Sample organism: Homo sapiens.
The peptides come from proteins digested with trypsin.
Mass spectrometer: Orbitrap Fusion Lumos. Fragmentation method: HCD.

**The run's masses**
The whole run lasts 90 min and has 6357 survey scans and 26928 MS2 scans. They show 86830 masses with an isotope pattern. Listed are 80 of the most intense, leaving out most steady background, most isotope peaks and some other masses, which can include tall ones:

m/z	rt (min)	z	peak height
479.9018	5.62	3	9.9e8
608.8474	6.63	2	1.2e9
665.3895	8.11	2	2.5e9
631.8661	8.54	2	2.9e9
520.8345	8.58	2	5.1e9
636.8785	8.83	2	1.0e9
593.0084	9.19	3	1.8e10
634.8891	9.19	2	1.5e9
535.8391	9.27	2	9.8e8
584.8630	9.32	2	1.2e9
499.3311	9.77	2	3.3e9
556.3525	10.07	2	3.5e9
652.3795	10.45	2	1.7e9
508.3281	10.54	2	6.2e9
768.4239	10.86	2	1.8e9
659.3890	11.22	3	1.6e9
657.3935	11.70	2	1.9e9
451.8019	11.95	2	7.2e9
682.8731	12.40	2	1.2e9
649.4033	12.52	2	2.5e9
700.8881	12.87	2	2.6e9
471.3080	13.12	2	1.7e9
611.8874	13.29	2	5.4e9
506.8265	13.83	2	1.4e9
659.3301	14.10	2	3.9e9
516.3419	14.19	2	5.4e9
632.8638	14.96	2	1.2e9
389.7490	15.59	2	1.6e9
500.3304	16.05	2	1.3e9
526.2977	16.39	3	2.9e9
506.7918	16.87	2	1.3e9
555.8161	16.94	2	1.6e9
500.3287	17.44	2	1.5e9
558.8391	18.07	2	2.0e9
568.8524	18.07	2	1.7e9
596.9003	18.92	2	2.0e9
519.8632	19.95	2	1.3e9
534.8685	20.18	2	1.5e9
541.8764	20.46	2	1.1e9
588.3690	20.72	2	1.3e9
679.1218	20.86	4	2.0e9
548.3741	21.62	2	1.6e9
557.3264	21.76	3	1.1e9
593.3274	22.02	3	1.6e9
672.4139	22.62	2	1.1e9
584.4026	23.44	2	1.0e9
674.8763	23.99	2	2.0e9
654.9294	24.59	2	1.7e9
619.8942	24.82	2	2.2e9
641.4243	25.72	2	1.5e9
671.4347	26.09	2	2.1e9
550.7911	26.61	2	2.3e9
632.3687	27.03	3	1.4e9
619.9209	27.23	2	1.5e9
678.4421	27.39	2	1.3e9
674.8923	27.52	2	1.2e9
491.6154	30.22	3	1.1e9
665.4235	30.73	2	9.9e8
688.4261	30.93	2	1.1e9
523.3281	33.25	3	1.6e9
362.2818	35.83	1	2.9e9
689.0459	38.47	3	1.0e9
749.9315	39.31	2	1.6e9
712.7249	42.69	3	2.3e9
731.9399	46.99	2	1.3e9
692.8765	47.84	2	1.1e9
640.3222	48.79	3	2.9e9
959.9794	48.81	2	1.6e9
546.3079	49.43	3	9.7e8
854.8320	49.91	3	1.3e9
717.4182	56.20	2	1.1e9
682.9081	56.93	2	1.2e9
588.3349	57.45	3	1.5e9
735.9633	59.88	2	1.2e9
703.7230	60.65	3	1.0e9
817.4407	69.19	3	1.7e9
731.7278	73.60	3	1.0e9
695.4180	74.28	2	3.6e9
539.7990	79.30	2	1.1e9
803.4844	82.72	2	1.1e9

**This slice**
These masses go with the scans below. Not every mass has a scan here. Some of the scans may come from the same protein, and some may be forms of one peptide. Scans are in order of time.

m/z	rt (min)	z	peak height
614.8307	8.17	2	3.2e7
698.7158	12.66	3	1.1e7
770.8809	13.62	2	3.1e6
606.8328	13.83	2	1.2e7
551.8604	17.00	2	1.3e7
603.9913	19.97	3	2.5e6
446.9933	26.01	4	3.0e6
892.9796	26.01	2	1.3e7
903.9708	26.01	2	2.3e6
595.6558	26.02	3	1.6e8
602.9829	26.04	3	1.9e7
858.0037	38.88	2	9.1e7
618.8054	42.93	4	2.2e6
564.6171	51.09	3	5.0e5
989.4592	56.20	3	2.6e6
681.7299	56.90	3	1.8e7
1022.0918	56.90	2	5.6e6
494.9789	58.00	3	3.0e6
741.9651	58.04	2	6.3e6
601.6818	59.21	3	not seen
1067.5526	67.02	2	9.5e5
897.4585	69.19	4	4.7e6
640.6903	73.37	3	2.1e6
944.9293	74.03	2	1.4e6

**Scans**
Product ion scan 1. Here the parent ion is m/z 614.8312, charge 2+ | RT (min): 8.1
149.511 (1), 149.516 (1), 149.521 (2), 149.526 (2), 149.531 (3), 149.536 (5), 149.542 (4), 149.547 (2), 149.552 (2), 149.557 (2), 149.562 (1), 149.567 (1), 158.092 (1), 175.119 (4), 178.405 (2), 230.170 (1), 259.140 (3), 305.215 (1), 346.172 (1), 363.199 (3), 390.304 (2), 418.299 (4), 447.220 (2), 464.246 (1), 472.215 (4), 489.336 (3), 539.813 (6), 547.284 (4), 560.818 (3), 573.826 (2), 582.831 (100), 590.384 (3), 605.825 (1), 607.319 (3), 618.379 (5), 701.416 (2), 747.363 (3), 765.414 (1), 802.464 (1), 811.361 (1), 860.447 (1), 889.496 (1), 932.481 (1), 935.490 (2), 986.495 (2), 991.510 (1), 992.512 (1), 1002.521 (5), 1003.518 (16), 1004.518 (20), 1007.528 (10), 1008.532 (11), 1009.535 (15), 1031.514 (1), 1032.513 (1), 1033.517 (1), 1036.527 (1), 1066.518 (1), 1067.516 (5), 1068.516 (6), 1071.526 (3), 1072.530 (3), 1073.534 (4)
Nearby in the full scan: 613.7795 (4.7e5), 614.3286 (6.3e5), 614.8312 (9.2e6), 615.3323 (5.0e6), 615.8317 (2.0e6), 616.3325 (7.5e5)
Match: [TMTpro]-LAEM[Oxidation]TSTR (probable)
Peak annotations: 582.831 [prec-CH4SO++], 618.379 [b3], 175.119 [y1], 418.299 [b1], 547.284 [y5-CH4SO], 747.363 [y7-CH4SO], 363.199 [y3], 259.140 [y2-NH3], 590.384 [a3], 489.336 [b2], 935.490 [b6-H2O], 390.304 [a1], 701.416 [b4-CH4SO], 447.220 [y4-NH3], 464.246 [y4], 802.464 [b5-CH4SO], 346.172 [y3-NH3], 158.092 [y1-NH3], 305.215 [whole tag], 1036.527 [b7-H2O], 889.496 [b6-CH4SO], 811.361 [y7], 605.825 [prec-H2O++], 765.414 [b4]

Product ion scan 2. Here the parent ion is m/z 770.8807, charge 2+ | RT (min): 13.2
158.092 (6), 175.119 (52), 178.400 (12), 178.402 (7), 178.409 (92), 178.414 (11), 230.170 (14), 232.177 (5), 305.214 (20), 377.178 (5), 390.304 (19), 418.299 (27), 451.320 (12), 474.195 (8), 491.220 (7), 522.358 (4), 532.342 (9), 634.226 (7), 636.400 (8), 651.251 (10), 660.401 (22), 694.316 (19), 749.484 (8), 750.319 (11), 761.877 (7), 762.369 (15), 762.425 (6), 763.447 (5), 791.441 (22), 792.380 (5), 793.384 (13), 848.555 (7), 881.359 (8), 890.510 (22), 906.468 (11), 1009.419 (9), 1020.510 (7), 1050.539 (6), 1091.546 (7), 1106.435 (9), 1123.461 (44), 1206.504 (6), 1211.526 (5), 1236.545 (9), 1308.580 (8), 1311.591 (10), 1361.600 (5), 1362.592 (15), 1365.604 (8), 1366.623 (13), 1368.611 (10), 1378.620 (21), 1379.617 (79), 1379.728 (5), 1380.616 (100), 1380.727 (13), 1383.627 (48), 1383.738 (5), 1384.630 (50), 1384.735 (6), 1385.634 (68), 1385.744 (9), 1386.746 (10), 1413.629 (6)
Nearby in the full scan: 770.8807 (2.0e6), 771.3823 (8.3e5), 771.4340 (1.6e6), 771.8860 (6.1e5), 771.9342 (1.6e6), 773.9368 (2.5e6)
Match: [TMTpro]-INQMVC[Carbamidomethyl]NSDR (confident)
Peak annotations: 175.119 [y1], 1123.461 [y9], 418.299 [b1], 890.510 [b5], 791.441 [b4], 660.401 [b3], 305.214 [whole tag], 390.304 [a1], 762.369 [prec-NH3++], 750.319 [y6], 651.251 [y5], 1009.419 [y8], 1106.435 [y9-NH3], 532.342 [b2], 881.359 [y7], 474.195 [y4-NH3], 761.877 [prec-H2O++], 491.220 [y4], 634.226 [y5-NH3], 158.092 [y1-NH3], 1050.539 [b6], 377.178 [y3], 763.447 [a4]
Likely interfering peptide: [TMTpro]-C[Carbamidomethyl]NDVINAK[TMTpro], charge 2, m/z 771.43; its peaks: 451.320 [y1], 522.358 [y2], 636.400 [y3], 694.316 [b3], 749.484 [y4], 793.384 [b4], 848.555 [y5], 906.468 [b5], 1020.510 [b6], 1091.546 [b7]

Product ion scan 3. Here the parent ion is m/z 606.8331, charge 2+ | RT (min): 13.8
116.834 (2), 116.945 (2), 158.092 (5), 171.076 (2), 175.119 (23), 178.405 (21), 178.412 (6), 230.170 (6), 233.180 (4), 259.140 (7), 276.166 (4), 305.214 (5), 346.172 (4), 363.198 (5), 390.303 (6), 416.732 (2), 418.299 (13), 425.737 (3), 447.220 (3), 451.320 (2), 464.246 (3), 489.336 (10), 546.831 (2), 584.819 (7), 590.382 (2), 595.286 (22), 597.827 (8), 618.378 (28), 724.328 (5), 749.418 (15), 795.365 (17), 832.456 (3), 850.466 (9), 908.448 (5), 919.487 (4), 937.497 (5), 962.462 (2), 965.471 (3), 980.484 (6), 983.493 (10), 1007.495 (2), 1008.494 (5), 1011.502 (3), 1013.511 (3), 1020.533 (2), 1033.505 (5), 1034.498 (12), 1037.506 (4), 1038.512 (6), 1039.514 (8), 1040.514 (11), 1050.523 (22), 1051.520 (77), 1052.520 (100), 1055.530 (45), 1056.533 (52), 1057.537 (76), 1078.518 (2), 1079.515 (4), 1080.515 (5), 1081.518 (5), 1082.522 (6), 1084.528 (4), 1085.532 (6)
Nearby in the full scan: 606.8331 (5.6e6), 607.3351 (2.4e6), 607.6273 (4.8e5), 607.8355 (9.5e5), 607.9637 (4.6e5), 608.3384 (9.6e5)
Against scan 1, the neutral mass is about 16.00 Da lighter. The peaks in common include that scan's b1, b2, b3, y1, y3 and y4. Moved by the same mass: scan 1's b4 to 749.418, y7 to 795.365.
Match: [TMTpro]-LAEMTSTR (confident)
Peak annotations: 618.378 [b3], 175.119 [y1], 595.286 [y5], 795.365 [y7], 749.418 [b4], 418.299 [b1], 489.336 [b2], 850.466 [b5], 597.827 [prec-H2O++], 259.140 [y2-NH3], 390.303 [a1], 305.214 [whole tag], 158.092 [y1-NH3], 724.328 [y6], 937.497 [b6], 363.198 [y3], 346.172 [y3-NH3], 276.166 [y2], 919.487 [b6-H2O], 464.246 [y4], 832.456 [b5-H2O], 447.220 [y4-NH3], 1020.533 [b7-H2O], 590.382 [a3]

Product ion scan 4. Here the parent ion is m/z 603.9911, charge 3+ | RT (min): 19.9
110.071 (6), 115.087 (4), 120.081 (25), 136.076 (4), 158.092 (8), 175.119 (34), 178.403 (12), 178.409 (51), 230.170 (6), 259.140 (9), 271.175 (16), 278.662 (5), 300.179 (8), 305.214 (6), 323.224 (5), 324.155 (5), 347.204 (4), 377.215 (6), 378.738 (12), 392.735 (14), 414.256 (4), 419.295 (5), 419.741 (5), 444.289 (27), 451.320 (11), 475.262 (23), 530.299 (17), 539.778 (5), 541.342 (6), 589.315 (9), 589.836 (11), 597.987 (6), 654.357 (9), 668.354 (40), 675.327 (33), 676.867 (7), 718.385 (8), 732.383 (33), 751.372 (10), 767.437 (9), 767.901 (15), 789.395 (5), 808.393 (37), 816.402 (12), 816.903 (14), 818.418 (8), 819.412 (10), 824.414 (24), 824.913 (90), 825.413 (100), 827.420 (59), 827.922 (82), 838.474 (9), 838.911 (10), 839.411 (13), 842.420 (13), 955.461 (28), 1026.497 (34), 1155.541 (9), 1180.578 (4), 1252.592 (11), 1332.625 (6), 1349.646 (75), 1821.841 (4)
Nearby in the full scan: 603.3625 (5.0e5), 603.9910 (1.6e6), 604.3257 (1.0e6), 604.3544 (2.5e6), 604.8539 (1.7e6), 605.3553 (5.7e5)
Match: [TMTpro]-RPPEAFGFEQATR (confident)
Peak annotations: 1349.646 [y12], 668.354 [b9++], 808.393 [y7], 175.119 [y1], 1026.497 [y9], 675.327 [y12++], 732.383 [b10++], 955.461 [y8], 120.081 [Imm-F], 475.262 [y4], 530.299 [b7++], 271.175 [b2-NH3++], 767.901 [b11++], 392.735 [b4++], 1252.592 [y11], 751.372 [y6], 259.140 [y2-NH3], 767.437 [b4-NH3], 838.474 [b5-NH3], 1155.541 [y10], 158.092 [y1-NH3], 818.418 [b12++], 541.342 [b2-NH3], 1332.625 [y12-NH3], 305.214 [whole tag], 597.987 [prec-H2O+++], 324.155 [internal PPE], 419.741 [b5-NH3++], 347.204 [y3]

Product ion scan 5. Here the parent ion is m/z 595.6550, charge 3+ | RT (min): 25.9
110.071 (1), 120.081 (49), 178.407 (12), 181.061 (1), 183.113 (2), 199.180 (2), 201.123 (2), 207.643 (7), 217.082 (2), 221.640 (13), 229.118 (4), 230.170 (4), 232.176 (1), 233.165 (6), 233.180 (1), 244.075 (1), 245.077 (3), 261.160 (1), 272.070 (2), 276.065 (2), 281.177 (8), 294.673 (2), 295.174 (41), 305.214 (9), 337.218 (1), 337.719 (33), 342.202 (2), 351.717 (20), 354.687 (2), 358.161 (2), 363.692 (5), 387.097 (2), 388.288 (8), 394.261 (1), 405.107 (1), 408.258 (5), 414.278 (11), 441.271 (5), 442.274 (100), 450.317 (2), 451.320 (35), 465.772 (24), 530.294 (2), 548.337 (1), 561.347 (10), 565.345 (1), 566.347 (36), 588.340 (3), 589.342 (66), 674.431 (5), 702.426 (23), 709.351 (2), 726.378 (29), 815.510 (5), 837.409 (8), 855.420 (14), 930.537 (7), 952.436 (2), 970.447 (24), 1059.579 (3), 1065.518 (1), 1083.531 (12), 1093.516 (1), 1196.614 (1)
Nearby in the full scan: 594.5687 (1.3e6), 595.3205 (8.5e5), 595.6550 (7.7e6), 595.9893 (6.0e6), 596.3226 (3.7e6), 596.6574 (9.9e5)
Match: [TMTpro]-HFILDEC[Carbamidomethyl]DK[TMTpro] (confident)
Peak annotations: 442.274 [b1], 589.342 [b2], 120.081 [Imm-F], 295.174 [b2++], 566.347 [y2], 451.320 [y1], 726.378 [y3], 465.772 [b5++], 970.447 [y5], 702.426 [b3], 351.717 [b3++], 855.420 [y4], 221.640 [b1++], 1083.531 [y6], 414.278 [a1], 561.347 [a2], 305.214 [whole tag], 837.409 [y4-H2O], 930.537 [b5], 233.165 [internal FI-CO], 674.431 [a3], 815.510 [b4], 363.692 [y3++], 408.258 [b4++], 229.118 [internal LD], 245.077 [internal DE], 1059.579 [b6], 217.082 [internal DE-CO], 530.294 [b6++], 952.436 [y5-H2O], 358.161 [internal LDE], 354.687 [y3-H2O++], 342.202 [internal ILD], 276.065 [internal C[Carbamidomethyl]D], 201.123 [internal LD-CO], 387.097 [internal DEC[Carbamidomethyl]-H2O], 709.351 [y3-NH3], 110.071 [Imm-H], 1196.614 [y7], 548.337 [y2-H2O], 405.107 [internal DEC[Carbamidomethyl]], 1065.518 [y6-H2O], 261.160 [internal FI]

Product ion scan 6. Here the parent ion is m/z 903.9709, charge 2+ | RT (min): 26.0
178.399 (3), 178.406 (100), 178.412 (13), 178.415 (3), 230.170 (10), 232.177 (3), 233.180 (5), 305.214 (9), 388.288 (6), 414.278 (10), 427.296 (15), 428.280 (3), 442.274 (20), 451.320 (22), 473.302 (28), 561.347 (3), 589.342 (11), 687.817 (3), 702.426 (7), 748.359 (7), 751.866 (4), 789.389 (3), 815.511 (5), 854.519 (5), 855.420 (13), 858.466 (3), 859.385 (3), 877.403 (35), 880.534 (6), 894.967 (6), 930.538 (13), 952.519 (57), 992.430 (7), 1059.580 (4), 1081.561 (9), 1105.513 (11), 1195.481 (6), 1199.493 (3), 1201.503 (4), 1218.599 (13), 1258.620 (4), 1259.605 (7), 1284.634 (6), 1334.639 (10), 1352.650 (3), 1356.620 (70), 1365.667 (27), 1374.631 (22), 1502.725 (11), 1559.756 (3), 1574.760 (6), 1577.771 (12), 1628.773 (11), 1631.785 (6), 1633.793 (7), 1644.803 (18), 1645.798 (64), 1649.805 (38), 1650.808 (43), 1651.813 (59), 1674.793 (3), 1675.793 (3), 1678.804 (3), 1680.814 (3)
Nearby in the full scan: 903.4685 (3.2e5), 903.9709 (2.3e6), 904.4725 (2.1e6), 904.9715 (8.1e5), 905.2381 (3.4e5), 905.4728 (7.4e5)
Relative to scan 5, this peptide measures about 21.98 Da heavier. The peaks in common include scan 5's b1, b2, b3, b4, b5, b6 and y1. Moved by the same mass: that scan's y3 to 748.359, y4 to 877.403, y5 to 992.430, y6 to 1105.513, y7 to 1218.599.
Match: [TMTpro]-HFILDEC[Carbamidomethyl]DK[TMTpro] + a sodium ion in place of a proton (+21.982 Da) (site open) (probable)
Peak annotations: 1356.620 [b8], 877.403 [y4], 1365.667 [y8], 451.320 [y1], 442.274 [b1], 1218.599 [y7], 930.538 [b5], 1105.513 [y6], 589.342 [b2], 414.278 [a1], 305.214 [whole tag], 992.430 [y5], 702.426 [b3], 748.359 [y3], 894.967 [prec-H2O++], 815.511 [b4], 1059.580 [b6], 561.347 [a2], 859.385 [y4-H2O]

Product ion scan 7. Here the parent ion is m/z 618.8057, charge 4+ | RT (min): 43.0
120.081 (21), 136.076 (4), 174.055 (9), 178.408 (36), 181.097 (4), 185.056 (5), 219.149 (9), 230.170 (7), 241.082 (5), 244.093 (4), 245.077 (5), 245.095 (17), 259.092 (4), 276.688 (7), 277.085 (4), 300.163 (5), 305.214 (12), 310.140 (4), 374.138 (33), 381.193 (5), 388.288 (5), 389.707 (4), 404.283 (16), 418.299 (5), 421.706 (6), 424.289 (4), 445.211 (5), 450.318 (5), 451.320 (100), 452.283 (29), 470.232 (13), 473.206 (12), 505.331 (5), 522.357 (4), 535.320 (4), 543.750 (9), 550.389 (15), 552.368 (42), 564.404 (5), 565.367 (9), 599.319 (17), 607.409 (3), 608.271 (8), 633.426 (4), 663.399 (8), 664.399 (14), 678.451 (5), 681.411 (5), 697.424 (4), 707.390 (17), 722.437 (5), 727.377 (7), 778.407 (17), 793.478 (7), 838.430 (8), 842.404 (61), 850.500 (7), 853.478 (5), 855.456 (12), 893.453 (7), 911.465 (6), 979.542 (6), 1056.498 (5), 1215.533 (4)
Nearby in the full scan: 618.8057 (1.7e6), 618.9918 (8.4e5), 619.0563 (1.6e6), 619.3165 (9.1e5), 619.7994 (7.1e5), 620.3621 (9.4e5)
Match: [TMTpro]-FM[Oxidation]QDPMEIFVDDETK[TMTpro] with an M+3 precursor (probable)
Peak annotations: 451.320 [y1], 842.404 [b4], 552.368 [y2], 452.283 [b1], 120.081 [Imm-F], 599.319 [b2], 778.407 [b4-CH4SO], 664.399 [y3-H2O isotope], 305.214 [whole tag], 663.399 [y3-H2O], 727.377 [b3], 893.453 [y5-H2O], 276.688 [y2++], 911.465 [y5], 245.077 [internal DE], 681.411 [y3], 244.093 [internal QD], 535.320 [b2-CH4SO], 424.289 [a1]

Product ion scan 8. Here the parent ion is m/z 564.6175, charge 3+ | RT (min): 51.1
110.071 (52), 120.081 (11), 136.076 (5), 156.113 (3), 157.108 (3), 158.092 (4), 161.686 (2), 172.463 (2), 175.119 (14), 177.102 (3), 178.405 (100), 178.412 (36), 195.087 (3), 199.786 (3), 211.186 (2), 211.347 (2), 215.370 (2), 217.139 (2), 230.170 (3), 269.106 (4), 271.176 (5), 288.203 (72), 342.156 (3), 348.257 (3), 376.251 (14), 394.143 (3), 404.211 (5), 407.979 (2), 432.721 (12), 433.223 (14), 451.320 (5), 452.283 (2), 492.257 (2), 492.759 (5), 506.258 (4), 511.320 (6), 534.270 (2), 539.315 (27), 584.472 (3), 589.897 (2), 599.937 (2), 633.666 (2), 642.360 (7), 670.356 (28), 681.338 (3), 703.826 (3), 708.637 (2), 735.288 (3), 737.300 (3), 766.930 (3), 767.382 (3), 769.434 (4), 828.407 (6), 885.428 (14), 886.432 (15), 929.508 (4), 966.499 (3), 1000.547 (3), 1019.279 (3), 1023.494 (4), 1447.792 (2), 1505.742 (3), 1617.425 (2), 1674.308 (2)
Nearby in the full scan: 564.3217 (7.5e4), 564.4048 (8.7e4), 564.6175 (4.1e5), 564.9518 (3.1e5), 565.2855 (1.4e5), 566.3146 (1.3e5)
Match: [TMTpro]-AYMHGFFMDIR (confident)
Peak annotations: 288.203 [y2], 110.071 [Imm-H], 670.356 [b3], 539.315 [b2], 886.432 [y7 isotope], 175.119 [y1], 376.251 [b1], 885.428 [y7], 432.721 [b5++], 120.081 [Imm-F], 642.360 [a3], 828.407 [y6], 511.320 [a2], 136.076 [Imm-Y], 404.211 [b4++], 271.176 [y2-NH3], 158.092 [y1-NH3], 506.258 [b6++], 269.106 [internal MH], 195.087 [internal HG], 681.338 [y5], 348.257 [a1], 394.143 [internal FMD], 342.156 [internal HGF], 157.108 [y1-H2O], 534.270 [y4]

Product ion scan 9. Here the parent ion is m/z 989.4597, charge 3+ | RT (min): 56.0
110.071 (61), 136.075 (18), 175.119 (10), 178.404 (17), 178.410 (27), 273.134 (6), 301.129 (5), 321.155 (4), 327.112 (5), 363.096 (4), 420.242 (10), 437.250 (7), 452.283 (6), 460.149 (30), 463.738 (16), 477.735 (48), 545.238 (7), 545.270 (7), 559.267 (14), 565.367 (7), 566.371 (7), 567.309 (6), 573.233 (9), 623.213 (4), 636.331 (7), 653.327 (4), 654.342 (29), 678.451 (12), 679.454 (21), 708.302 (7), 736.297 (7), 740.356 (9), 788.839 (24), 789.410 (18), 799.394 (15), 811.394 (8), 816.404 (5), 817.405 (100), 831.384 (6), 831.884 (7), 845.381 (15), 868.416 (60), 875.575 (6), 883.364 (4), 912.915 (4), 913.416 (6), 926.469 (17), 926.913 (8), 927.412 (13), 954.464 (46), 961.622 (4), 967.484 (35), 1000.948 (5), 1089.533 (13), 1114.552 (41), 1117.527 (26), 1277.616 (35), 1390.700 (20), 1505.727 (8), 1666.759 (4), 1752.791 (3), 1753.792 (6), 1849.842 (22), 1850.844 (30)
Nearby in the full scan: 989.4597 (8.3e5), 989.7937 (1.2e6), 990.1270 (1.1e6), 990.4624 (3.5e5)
Match: [TMTpro]-DFSYHYPSC[Carbamidomethyl]DLYFVGASSEVYR (confident)
Peak annotations: 817.405 [b4], 110.071 [Imm-H], 868.416 [y8], 477.735 [b5++], 954.464 [b5], 1114.552 [y10], 1277.616 [y11], 967.484 [y9], 460.149 [internal PSC[Carbamidomethyl]D], 1850.844 [y16 isotope], 654.342 [b3], 1117.527 [b6], 788.839 [b10++], 1849.842 [y16], 1390.700 [y12], 789.410 [a4], 136.075 [Imm-Y], 926.469 [a5], 845.381 [b11++], 799.394 [b4-H2O], 559.267 [b6++], 927.412 [b12++ isotope], 1089.533 [a6], 420.242 [b1], 175.119 [y1], 573.233 [internal PSC[Carbamidomethyl]DL], 740.356 [y6], 926.913 [b12++], 811.394 [y7], 1505.727 [y13], 636.331 [b3-H2O], 736.297 [internal PSC[Carbamidomethyl]DLY], 437.250 [y3], 567.309 [b2], 1753.792 [y15 isotope], 273.134 [internal YH-CO], 301.129 [internal YH], 321.155 [y2-NH3], 653.327 [y5], 363.096 [internal SC[Carbamidomethyl]D], 1752.791 [y15]

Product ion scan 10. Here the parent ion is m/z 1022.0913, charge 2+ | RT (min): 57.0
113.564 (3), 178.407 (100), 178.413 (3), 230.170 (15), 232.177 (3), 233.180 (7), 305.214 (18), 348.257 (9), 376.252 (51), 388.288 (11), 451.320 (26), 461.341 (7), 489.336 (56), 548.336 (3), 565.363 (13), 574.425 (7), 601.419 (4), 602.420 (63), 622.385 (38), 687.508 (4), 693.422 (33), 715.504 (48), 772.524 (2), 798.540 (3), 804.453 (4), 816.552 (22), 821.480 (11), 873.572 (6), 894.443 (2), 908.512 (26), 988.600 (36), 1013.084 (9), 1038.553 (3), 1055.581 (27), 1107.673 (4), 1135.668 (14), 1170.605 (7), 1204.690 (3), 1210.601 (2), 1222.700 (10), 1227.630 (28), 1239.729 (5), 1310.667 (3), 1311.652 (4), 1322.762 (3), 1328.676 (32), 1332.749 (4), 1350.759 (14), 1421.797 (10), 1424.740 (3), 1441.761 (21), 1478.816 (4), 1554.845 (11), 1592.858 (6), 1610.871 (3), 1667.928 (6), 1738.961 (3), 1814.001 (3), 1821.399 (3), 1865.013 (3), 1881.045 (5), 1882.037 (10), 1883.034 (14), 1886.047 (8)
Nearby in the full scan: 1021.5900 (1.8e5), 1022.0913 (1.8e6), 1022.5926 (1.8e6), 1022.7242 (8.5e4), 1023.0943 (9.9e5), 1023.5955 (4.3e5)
Match: [TMTpro]-ALLLTGDFSQAGNK[TMTpro] (confident)
Peak annotations: 602.420 [b3], 489.336 [b2], 376.252 [b1], 715.504 [b4], 622.385 [y3], 988.600 [b7], 693.422 [y4], 1328.676 [y10], 1227.630 [y9], 1055.581 [y7], 451.320 [y1], 908.512 [y6], 816.552 [b5], 1441.761 [y11], 305.214 [whole tag], 1350.759 [b10], 1135.668 [b8], 565.363 [y2], 821.480 [y5], 1554.845 [y12], 1421.797 [b11], 1222.700 [b9], 1013.084 [prec-H2O++], 348.257 [a1], 574.425 [a3], 461.341 [a2], 1170.605 [y8], 1667.928 [y13], 873.572 [b6], 1592.858 [b13], 1332.749 [b10-H2O], 804.453 [y5-NH3], 1311.652 [y10-NH3], 1478.816 [b12], 1107.673 [a8], 687.508 [a4], 1204.690 [b9-H2O], 1322.762 [a10], 1038.553 [y7-NH3], 1310.667 [y10-H2O], 1424.740 [y11-NH3], 548.336 [y2-NH3], 798.540 [b5-H2O], 1210.601 [y9-NH3]

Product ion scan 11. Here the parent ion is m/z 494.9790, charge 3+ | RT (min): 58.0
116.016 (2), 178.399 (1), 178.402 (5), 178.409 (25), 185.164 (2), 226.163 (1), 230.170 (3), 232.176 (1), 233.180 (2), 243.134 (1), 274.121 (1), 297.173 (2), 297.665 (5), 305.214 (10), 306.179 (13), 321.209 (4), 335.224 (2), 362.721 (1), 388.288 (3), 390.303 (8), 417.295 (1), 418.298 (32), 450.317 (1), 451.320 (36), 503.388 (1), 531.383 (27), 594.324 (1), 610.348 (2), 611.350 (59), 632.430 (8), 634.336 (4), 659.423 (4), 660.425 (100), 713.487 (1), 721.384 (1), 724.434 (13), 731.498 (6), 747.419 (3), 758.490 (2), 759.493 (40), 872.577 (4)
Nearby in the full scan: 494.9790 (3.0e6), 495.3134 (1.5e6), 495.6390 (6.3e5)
Match: [TMTpro]-IIEVLC[Carbamidomethyl]K[TMTpro] (confident)
Peak annotations: 660.425 [b3], 611.350 [y2], 759.493 [b4], 451.320 [y1], 418.298 [b1], 531.383 [b2], 724.434 [y3], 306.179 [y2++], 305.214 [whole tag], 632.430 [a3], 390.303 [a1], 731.498 [a4], 297.665 [y2-NH3++], 872.577 [b5], 226.163 [y1++], 243.134 [internal IE], 594.324 [y2-NH3], 503.388 [a2], 362.721 [y3++], 274.121 [internal LC[Carbamidomethyl]]

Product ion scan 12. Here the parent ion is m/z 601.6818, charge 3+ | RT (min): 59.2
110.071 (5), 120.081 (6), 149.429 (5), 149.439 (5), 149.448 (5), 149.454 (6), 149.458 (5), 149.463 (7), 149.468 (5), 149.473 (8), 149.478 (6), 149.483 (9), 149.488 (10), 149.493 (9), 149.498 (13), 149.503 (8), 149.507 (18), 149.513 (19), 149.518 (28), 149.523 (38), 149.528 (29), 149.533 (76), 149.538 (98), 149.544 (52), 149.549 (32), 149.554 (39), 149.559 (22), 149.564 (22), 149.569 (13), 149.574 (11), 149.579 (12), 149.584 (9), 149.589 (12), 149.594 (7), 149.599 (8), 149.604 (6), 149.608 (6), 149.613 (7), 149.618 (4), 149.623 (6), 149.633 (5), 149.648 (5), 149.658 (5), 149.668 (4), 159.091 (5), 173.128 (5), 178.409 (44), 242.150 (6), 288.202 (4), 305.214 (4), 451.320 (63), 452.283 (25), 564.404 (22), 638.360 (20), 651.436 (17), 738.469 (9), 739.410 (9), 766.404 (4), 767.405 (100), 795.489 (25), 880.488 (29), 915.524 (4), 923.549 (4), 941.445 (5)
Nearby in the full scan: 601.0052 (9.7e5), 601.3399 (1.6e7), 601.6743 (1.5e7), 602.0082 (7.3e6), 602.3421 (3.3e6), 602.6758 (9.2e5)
Match: [TMTpro]-FWEIQGSSLK[TMTpro] (confident)
Peak annotations: 767.405 [b3], 451.320 [y1], 880.488 [b4], 452.283 [b1], 795.489 [y5], 564.404 [y2], 638.360 [b2], 651.436 [y3], 739.410 [a3], 738.469 [y4], 120.081 [Imm-F], 159.091 [Imm-W], 305.214 [whole tag], 923.549 [y6]

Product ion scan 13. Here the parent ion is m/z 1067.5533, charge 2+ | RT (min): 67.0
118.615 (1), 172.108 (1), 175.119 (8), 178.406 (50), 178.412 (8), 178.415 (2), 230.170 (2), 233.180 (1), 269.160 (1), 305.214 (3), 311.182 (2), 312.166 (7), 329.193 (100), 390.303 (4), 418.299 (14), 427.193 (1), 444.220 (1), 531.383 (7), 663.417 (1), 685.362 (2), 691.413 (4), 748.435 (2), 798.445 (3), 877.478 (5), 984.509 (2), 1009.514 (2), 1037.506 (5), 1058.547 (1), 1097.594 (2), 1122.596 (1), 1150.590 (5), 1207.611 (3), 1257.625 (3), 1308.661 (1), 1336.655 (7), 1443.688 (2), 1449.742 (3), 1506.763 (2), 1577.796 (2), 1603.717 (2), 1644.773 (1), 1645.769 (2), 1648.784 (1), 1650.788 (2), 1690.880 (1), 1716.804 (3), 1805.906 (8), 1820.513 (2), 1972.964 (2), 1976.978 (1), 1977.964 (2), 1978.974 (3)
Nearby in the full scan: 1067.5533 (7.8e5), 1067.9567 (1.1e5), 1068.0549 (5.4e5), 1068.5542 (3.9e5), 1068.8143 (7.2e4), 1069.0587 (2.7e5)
Match: [TMTpro]-LLC[Carbamidomethyl]GEC[Carbamidomethyl]LGELGAIDPGR (confident)
Peak annotations: 329.193 [y3], 418.299 [b1], 175.119 [y1], 1805.906 [b14], 1336.655 [b9], 531.383 [b2], 312.166 [y3-NH3], 1150.590 [b7], 1037.506 [b6], 877.478 [b5], 390.303 [a1], 691.413 [b3], 1449.742 [b10], 798.445 [y8], 1716.804 [y16], 1257.625 [y12], 305.214 [whole tag], 1207.611 [b8], 1577.796 [b12], 1443.688 [y14], 1603.717 [y15], 685.362 [y7], 984.509 [y10], 1506.763 [b11], 748.435 [b4], 311.182 [y3-H2O], 1009.514 [a6], 1097.594 [y11], 1308.661 [a9], 1690.880 [b13], 427.193 [y4-NH3], 1058.547 [prec-H2O++], 444.220 [y4], 663.417 [a3], 1122.596 [a7]

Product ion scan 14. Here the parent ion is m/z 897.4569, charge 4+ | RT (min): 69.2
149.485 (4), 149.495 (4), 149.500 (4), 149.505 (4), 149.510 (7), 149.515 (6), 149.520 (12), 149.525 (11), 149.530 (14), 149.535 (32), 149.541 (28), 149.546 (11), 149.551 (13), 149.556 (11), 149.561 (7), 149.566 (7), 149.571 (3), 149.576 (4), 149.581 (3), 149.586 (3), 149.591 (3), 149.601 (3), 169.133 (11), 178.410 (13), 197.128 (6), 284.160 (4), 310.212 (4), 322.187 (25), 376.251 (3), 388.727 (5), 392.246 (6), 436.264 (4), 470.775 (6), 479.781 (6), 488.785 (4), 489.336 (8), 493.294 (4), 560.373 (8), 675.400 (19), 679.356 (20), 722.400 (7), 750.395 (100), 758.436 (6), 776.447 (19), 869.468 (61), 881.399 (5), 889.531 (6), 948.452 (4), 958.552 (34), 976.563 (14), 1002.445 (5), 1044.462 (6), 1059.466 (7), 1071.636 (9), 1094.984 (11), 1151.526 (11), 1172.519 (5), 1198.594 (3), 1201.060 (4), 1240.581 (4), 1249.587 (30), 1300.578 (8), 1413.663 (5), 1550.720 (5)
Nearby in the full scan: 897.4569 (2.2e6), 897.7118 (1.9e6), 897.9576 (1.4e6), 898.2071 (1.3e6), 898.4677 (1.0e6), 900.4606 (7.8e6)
Match: [TMTpro]-AIADTLSIPVIANGGSHDHIQQYSDIEDFR (confident)
Peak annotations: 958.552 [b7-H2O], 1249.587 [y22++], 322.187 [y2], 675.400 [b4], 776.447 [b5], 976.563 [b7], 1094.984 [y19++], 1151.526 [y20++], 1071.636 [b8-H2O], 489.336 [b2], 1300.578 [y10], 560.373 [b3], 1059.466 [y18++], 1044.462 [y8], 889.531 [b6], 758.436 [b5-H2O], 1172.519 [y9], 1002.445 [y17++], 881.399 [y7], 1413.663 [y11], 1550.720 [y12], 310.212 [internal IPV], 1240.581 [y22-H2O++], 1201.060 [y21++], 376.251 [b1]

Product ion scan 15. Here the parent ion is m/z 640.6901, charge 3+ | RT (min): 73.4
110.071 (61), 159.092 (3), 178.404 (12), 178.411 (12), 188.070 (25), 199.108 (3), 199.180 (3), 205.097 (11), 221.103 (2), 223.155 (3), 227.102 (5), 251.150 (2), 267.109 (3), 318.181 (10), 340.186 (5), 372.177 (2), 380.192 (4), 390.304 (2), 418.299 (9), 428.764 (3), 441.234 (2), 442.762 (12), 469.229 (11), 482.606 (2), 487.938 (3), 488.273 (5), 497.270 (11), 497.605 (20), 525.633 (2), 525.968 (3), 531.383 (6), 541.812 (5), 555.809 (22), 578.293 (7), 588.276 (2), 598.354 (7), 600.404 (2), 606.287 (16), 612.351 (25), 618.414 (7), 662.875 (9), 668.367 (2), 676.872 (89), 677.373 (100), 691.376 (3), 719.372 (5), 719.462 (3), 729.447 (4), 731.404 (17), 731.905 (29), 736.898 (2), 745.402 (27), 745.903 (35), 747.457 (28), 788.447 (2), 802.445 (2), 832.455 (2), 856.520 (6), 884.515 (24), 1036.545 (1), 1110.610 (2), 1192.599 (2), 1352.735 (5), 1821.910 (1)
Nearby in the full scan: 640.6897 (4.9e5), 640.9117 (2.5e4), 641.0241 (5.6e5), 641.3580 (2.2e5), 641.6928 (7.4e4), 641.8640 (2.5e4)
Match: [TMTpro]-LLSEHPELEHIIW (confident)
Peak annotations: 677.373 [b9++ isotope], 676.872 [b9++], 110.071 [Imm-H], 745.903 [b10++ isotope], 747.457 [b4], 745.402 [b10++], 612.351 [b8++], 884.515 [b5], 555.809 [b7++], 606.287 [internal PELEH], 442.762 [b5++], 469.229 [internal PELE], 205.097 [y1], 318.181 [y2], 418.299 [b1], 618.414 [b3], 856.520 [a5], 531.383 [b2], 719.372 [internal PELEHI], 1352.735 [b9], 340.186 [internal PEL], 227.102 [internal PE], 380.192 [internal LEH], 729.447 [b4-H2O], 719.462 [a4], 267.109 [internal EH], 159.092 [Imm-W], 223.155 [internal HI-CO], 199.108 [internal PE-CO], 600.404 [b3-H2O], 251.150 [internal HI], 372.177 [internal ELE], 390.304 [a1], 1110.610 [b7], 1036.545 [y8]

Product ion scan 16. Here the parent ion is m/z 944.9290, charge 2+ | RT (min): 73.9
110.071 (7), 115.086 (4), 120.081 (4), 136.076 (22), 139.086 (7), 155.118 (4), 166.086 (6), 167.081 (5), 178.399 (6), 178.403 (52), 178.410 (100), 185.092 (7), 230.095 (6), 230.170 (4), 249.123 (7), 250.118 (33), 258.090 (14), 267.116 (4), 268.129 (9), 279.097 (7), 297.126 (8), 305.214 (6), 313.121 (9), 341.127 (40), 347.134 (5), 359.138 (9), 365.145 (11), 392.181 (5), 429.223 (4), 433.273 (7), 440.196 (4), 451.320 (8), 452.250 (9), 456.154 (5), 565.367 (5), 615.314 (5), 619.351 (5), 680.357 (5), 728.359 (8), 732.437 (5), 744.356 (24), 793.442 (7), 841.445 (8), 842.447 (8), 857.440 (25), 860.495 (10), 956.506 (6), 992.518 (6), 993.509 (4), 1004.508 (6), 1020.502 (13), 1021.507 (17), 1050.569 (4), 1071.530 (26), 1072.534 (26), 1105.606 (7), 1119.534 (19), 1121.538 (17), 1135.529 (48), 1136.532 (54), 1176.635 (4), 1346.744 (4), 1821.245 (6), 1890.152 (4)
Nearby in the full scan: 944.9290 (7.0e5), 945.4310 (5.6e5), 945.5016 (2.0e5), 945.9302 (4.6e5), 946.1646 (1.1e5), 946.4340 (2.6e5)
Match: [TMTpro]-M[Oxidation]YELYDPC[Carbamidomethyl]TVMF (likely)
Peak annotations: 1136.532 [b6 isotope], 1135.529 [b6], 1072.534 [b6-CH4SO isotope], 1071.530 [b6-CH4SO], 857.440 [b4], 744.356 [b3], 136.076 [Imm-Y], 1020.502 [b5], 452.250 [b1], 297.126 [y2], 793.442 [b4-CH4SO], 166.086 [y1], 956.506 [b5-CH4SO], 305.214 [whole tag], 680.357 [b3-CH4SO], 615.314 [b2], 120.081 [Imm-F]

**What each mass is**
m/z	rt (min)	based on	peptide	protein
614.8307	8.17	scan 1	[TMTpro]-LAEM[Oxidation]TSTR	RB1
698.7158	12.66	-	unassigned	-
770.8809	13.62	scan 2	[TMTpro]-INQMVC[Carbamidomethyl]NSDR	RB1
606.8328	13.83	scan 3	[TMTpro]-LAEMTSTR	RB1
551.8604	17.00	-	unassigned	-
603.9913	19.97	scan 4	[TMTpro]-RPPEAFGFEQATR	KDM5C
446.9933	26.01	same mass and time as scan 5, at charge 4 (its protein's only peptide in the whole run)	[TMTpro]-HFILDEC[Carbamidomethyl]DK[TMTpro]	DDX39B (rests on one peptide)
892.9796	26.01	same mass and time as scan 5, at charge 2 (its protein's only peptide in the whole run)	[TMTpro]-HFILDEC[Carbamidomethyl]DK[TMTpro]	DDX39B (rests on one peptide)
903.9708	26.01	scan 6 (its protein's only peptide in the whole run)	[TMTpro]-HFILDEC[Carbamidomethyl]DK[TMTpro] and a sodium ion in place of a proton (+21.982 Da), position not fixed by the fragments	DDX39B (rests on one peptide)
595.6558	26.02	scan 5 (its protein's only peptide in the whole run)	[TMTpro]-HFILDEC[Carbamidomethyl]DK[TMTpro]	DDX39B (rests on one peptide)
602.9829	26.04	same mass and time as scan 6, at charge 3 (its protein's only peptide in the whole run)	[TMTpro]-HFILDEC[Carbamidomethyl]DK[TMTpro], carrying a sodium ion in place of a proton (+21.982 Da) at an undetermined site	DDX39B (rests on one peptide)
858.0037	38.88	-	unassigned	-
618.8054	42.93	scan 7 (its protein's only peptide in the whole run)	[TMTpro]-FM[Oxidation]QDPMEIFVDDETK[TMTpro] with an M+3 precursor	DDX39B (rests on one peptide)
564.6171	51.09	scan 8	[TMTpro]-AYMHGFFMDIR	NOL10
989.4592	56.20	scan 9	[TMTpro]-DFSYHYPSC[Carbamidomethyl]DLYFVGASSEVYR	NOL10
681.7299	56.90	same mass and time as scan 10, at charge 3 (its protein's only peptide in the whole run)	[TMTpro]-ALLLTGDFSQAGNK[TMTpro]	MRPL46 (rests on one peptide)
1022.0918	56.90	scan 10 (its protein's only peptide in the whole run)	[TMTpro]-ALLLTGDFSQAGNK[TMTpro]	MRPL46 (rests on one peptide)
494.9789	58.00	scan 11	[TMTpro]-IIEVLC[Carbamidomethyl]K[TMTpro]	RB1
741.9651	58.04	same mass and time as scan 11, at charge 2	[TMTpro]-IIEVLC[Carbamidomethyl]K[TMTpro]	RB1
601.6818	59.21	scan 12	[TMTpro]-FWEIQGSSLK[TMTpro]	KDM5C (or a close relative)
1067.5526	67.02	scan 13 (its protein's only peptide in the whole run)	[TMTpro]-LLC[Carbamidomethyl]GEC[Carbamidomethyl]LGELGAIDPGR	ATR (rests on one peptide)
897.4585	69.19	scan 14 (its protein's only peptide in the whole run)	[TMTpro]-AIADTLSIPVIANGGSHDHIQQYSDIEDFR	DUS2 (rests on one peptide)
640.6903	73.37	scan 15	[TMTpro]-LLSEHPELEHIIW	RB1
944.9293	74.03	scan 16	[TMTpro]-M[Oxidation]YELYDPC[Carbamidomethyl]TVMF (uncertain)	TXNL4A, if the peptide is right

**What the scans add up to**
- Scans 1, 2, 3, 11 and 15: 4 peptides of Retinoblastoma-associated protein (RB1, P06400). These scans cover residues 273-279, 669-681, 848-857 and 901-908 of its 928 residues.
- Scans 4 and 12: 2 peptides of Lysine-specific demethylase 5C (KDM5C, P41229). These scans cover residues 92-101 and 378-390 of its 1560 residues. 1 of the peptides could also come from a close relative.
- Scans 5, 6 and 7: 2 peptides of Spliceosome RNA helicase DDX39B (DDX39B, Q13838). These scans cover residues 192-200 and 242-256 of its 428 residues.
- Scans 8 and 9: 2 peptides of Nucleolar protein 10 (NOL10, Q9BSC4). These scans cover residues 139-160 and 397-407 of its 688 residues.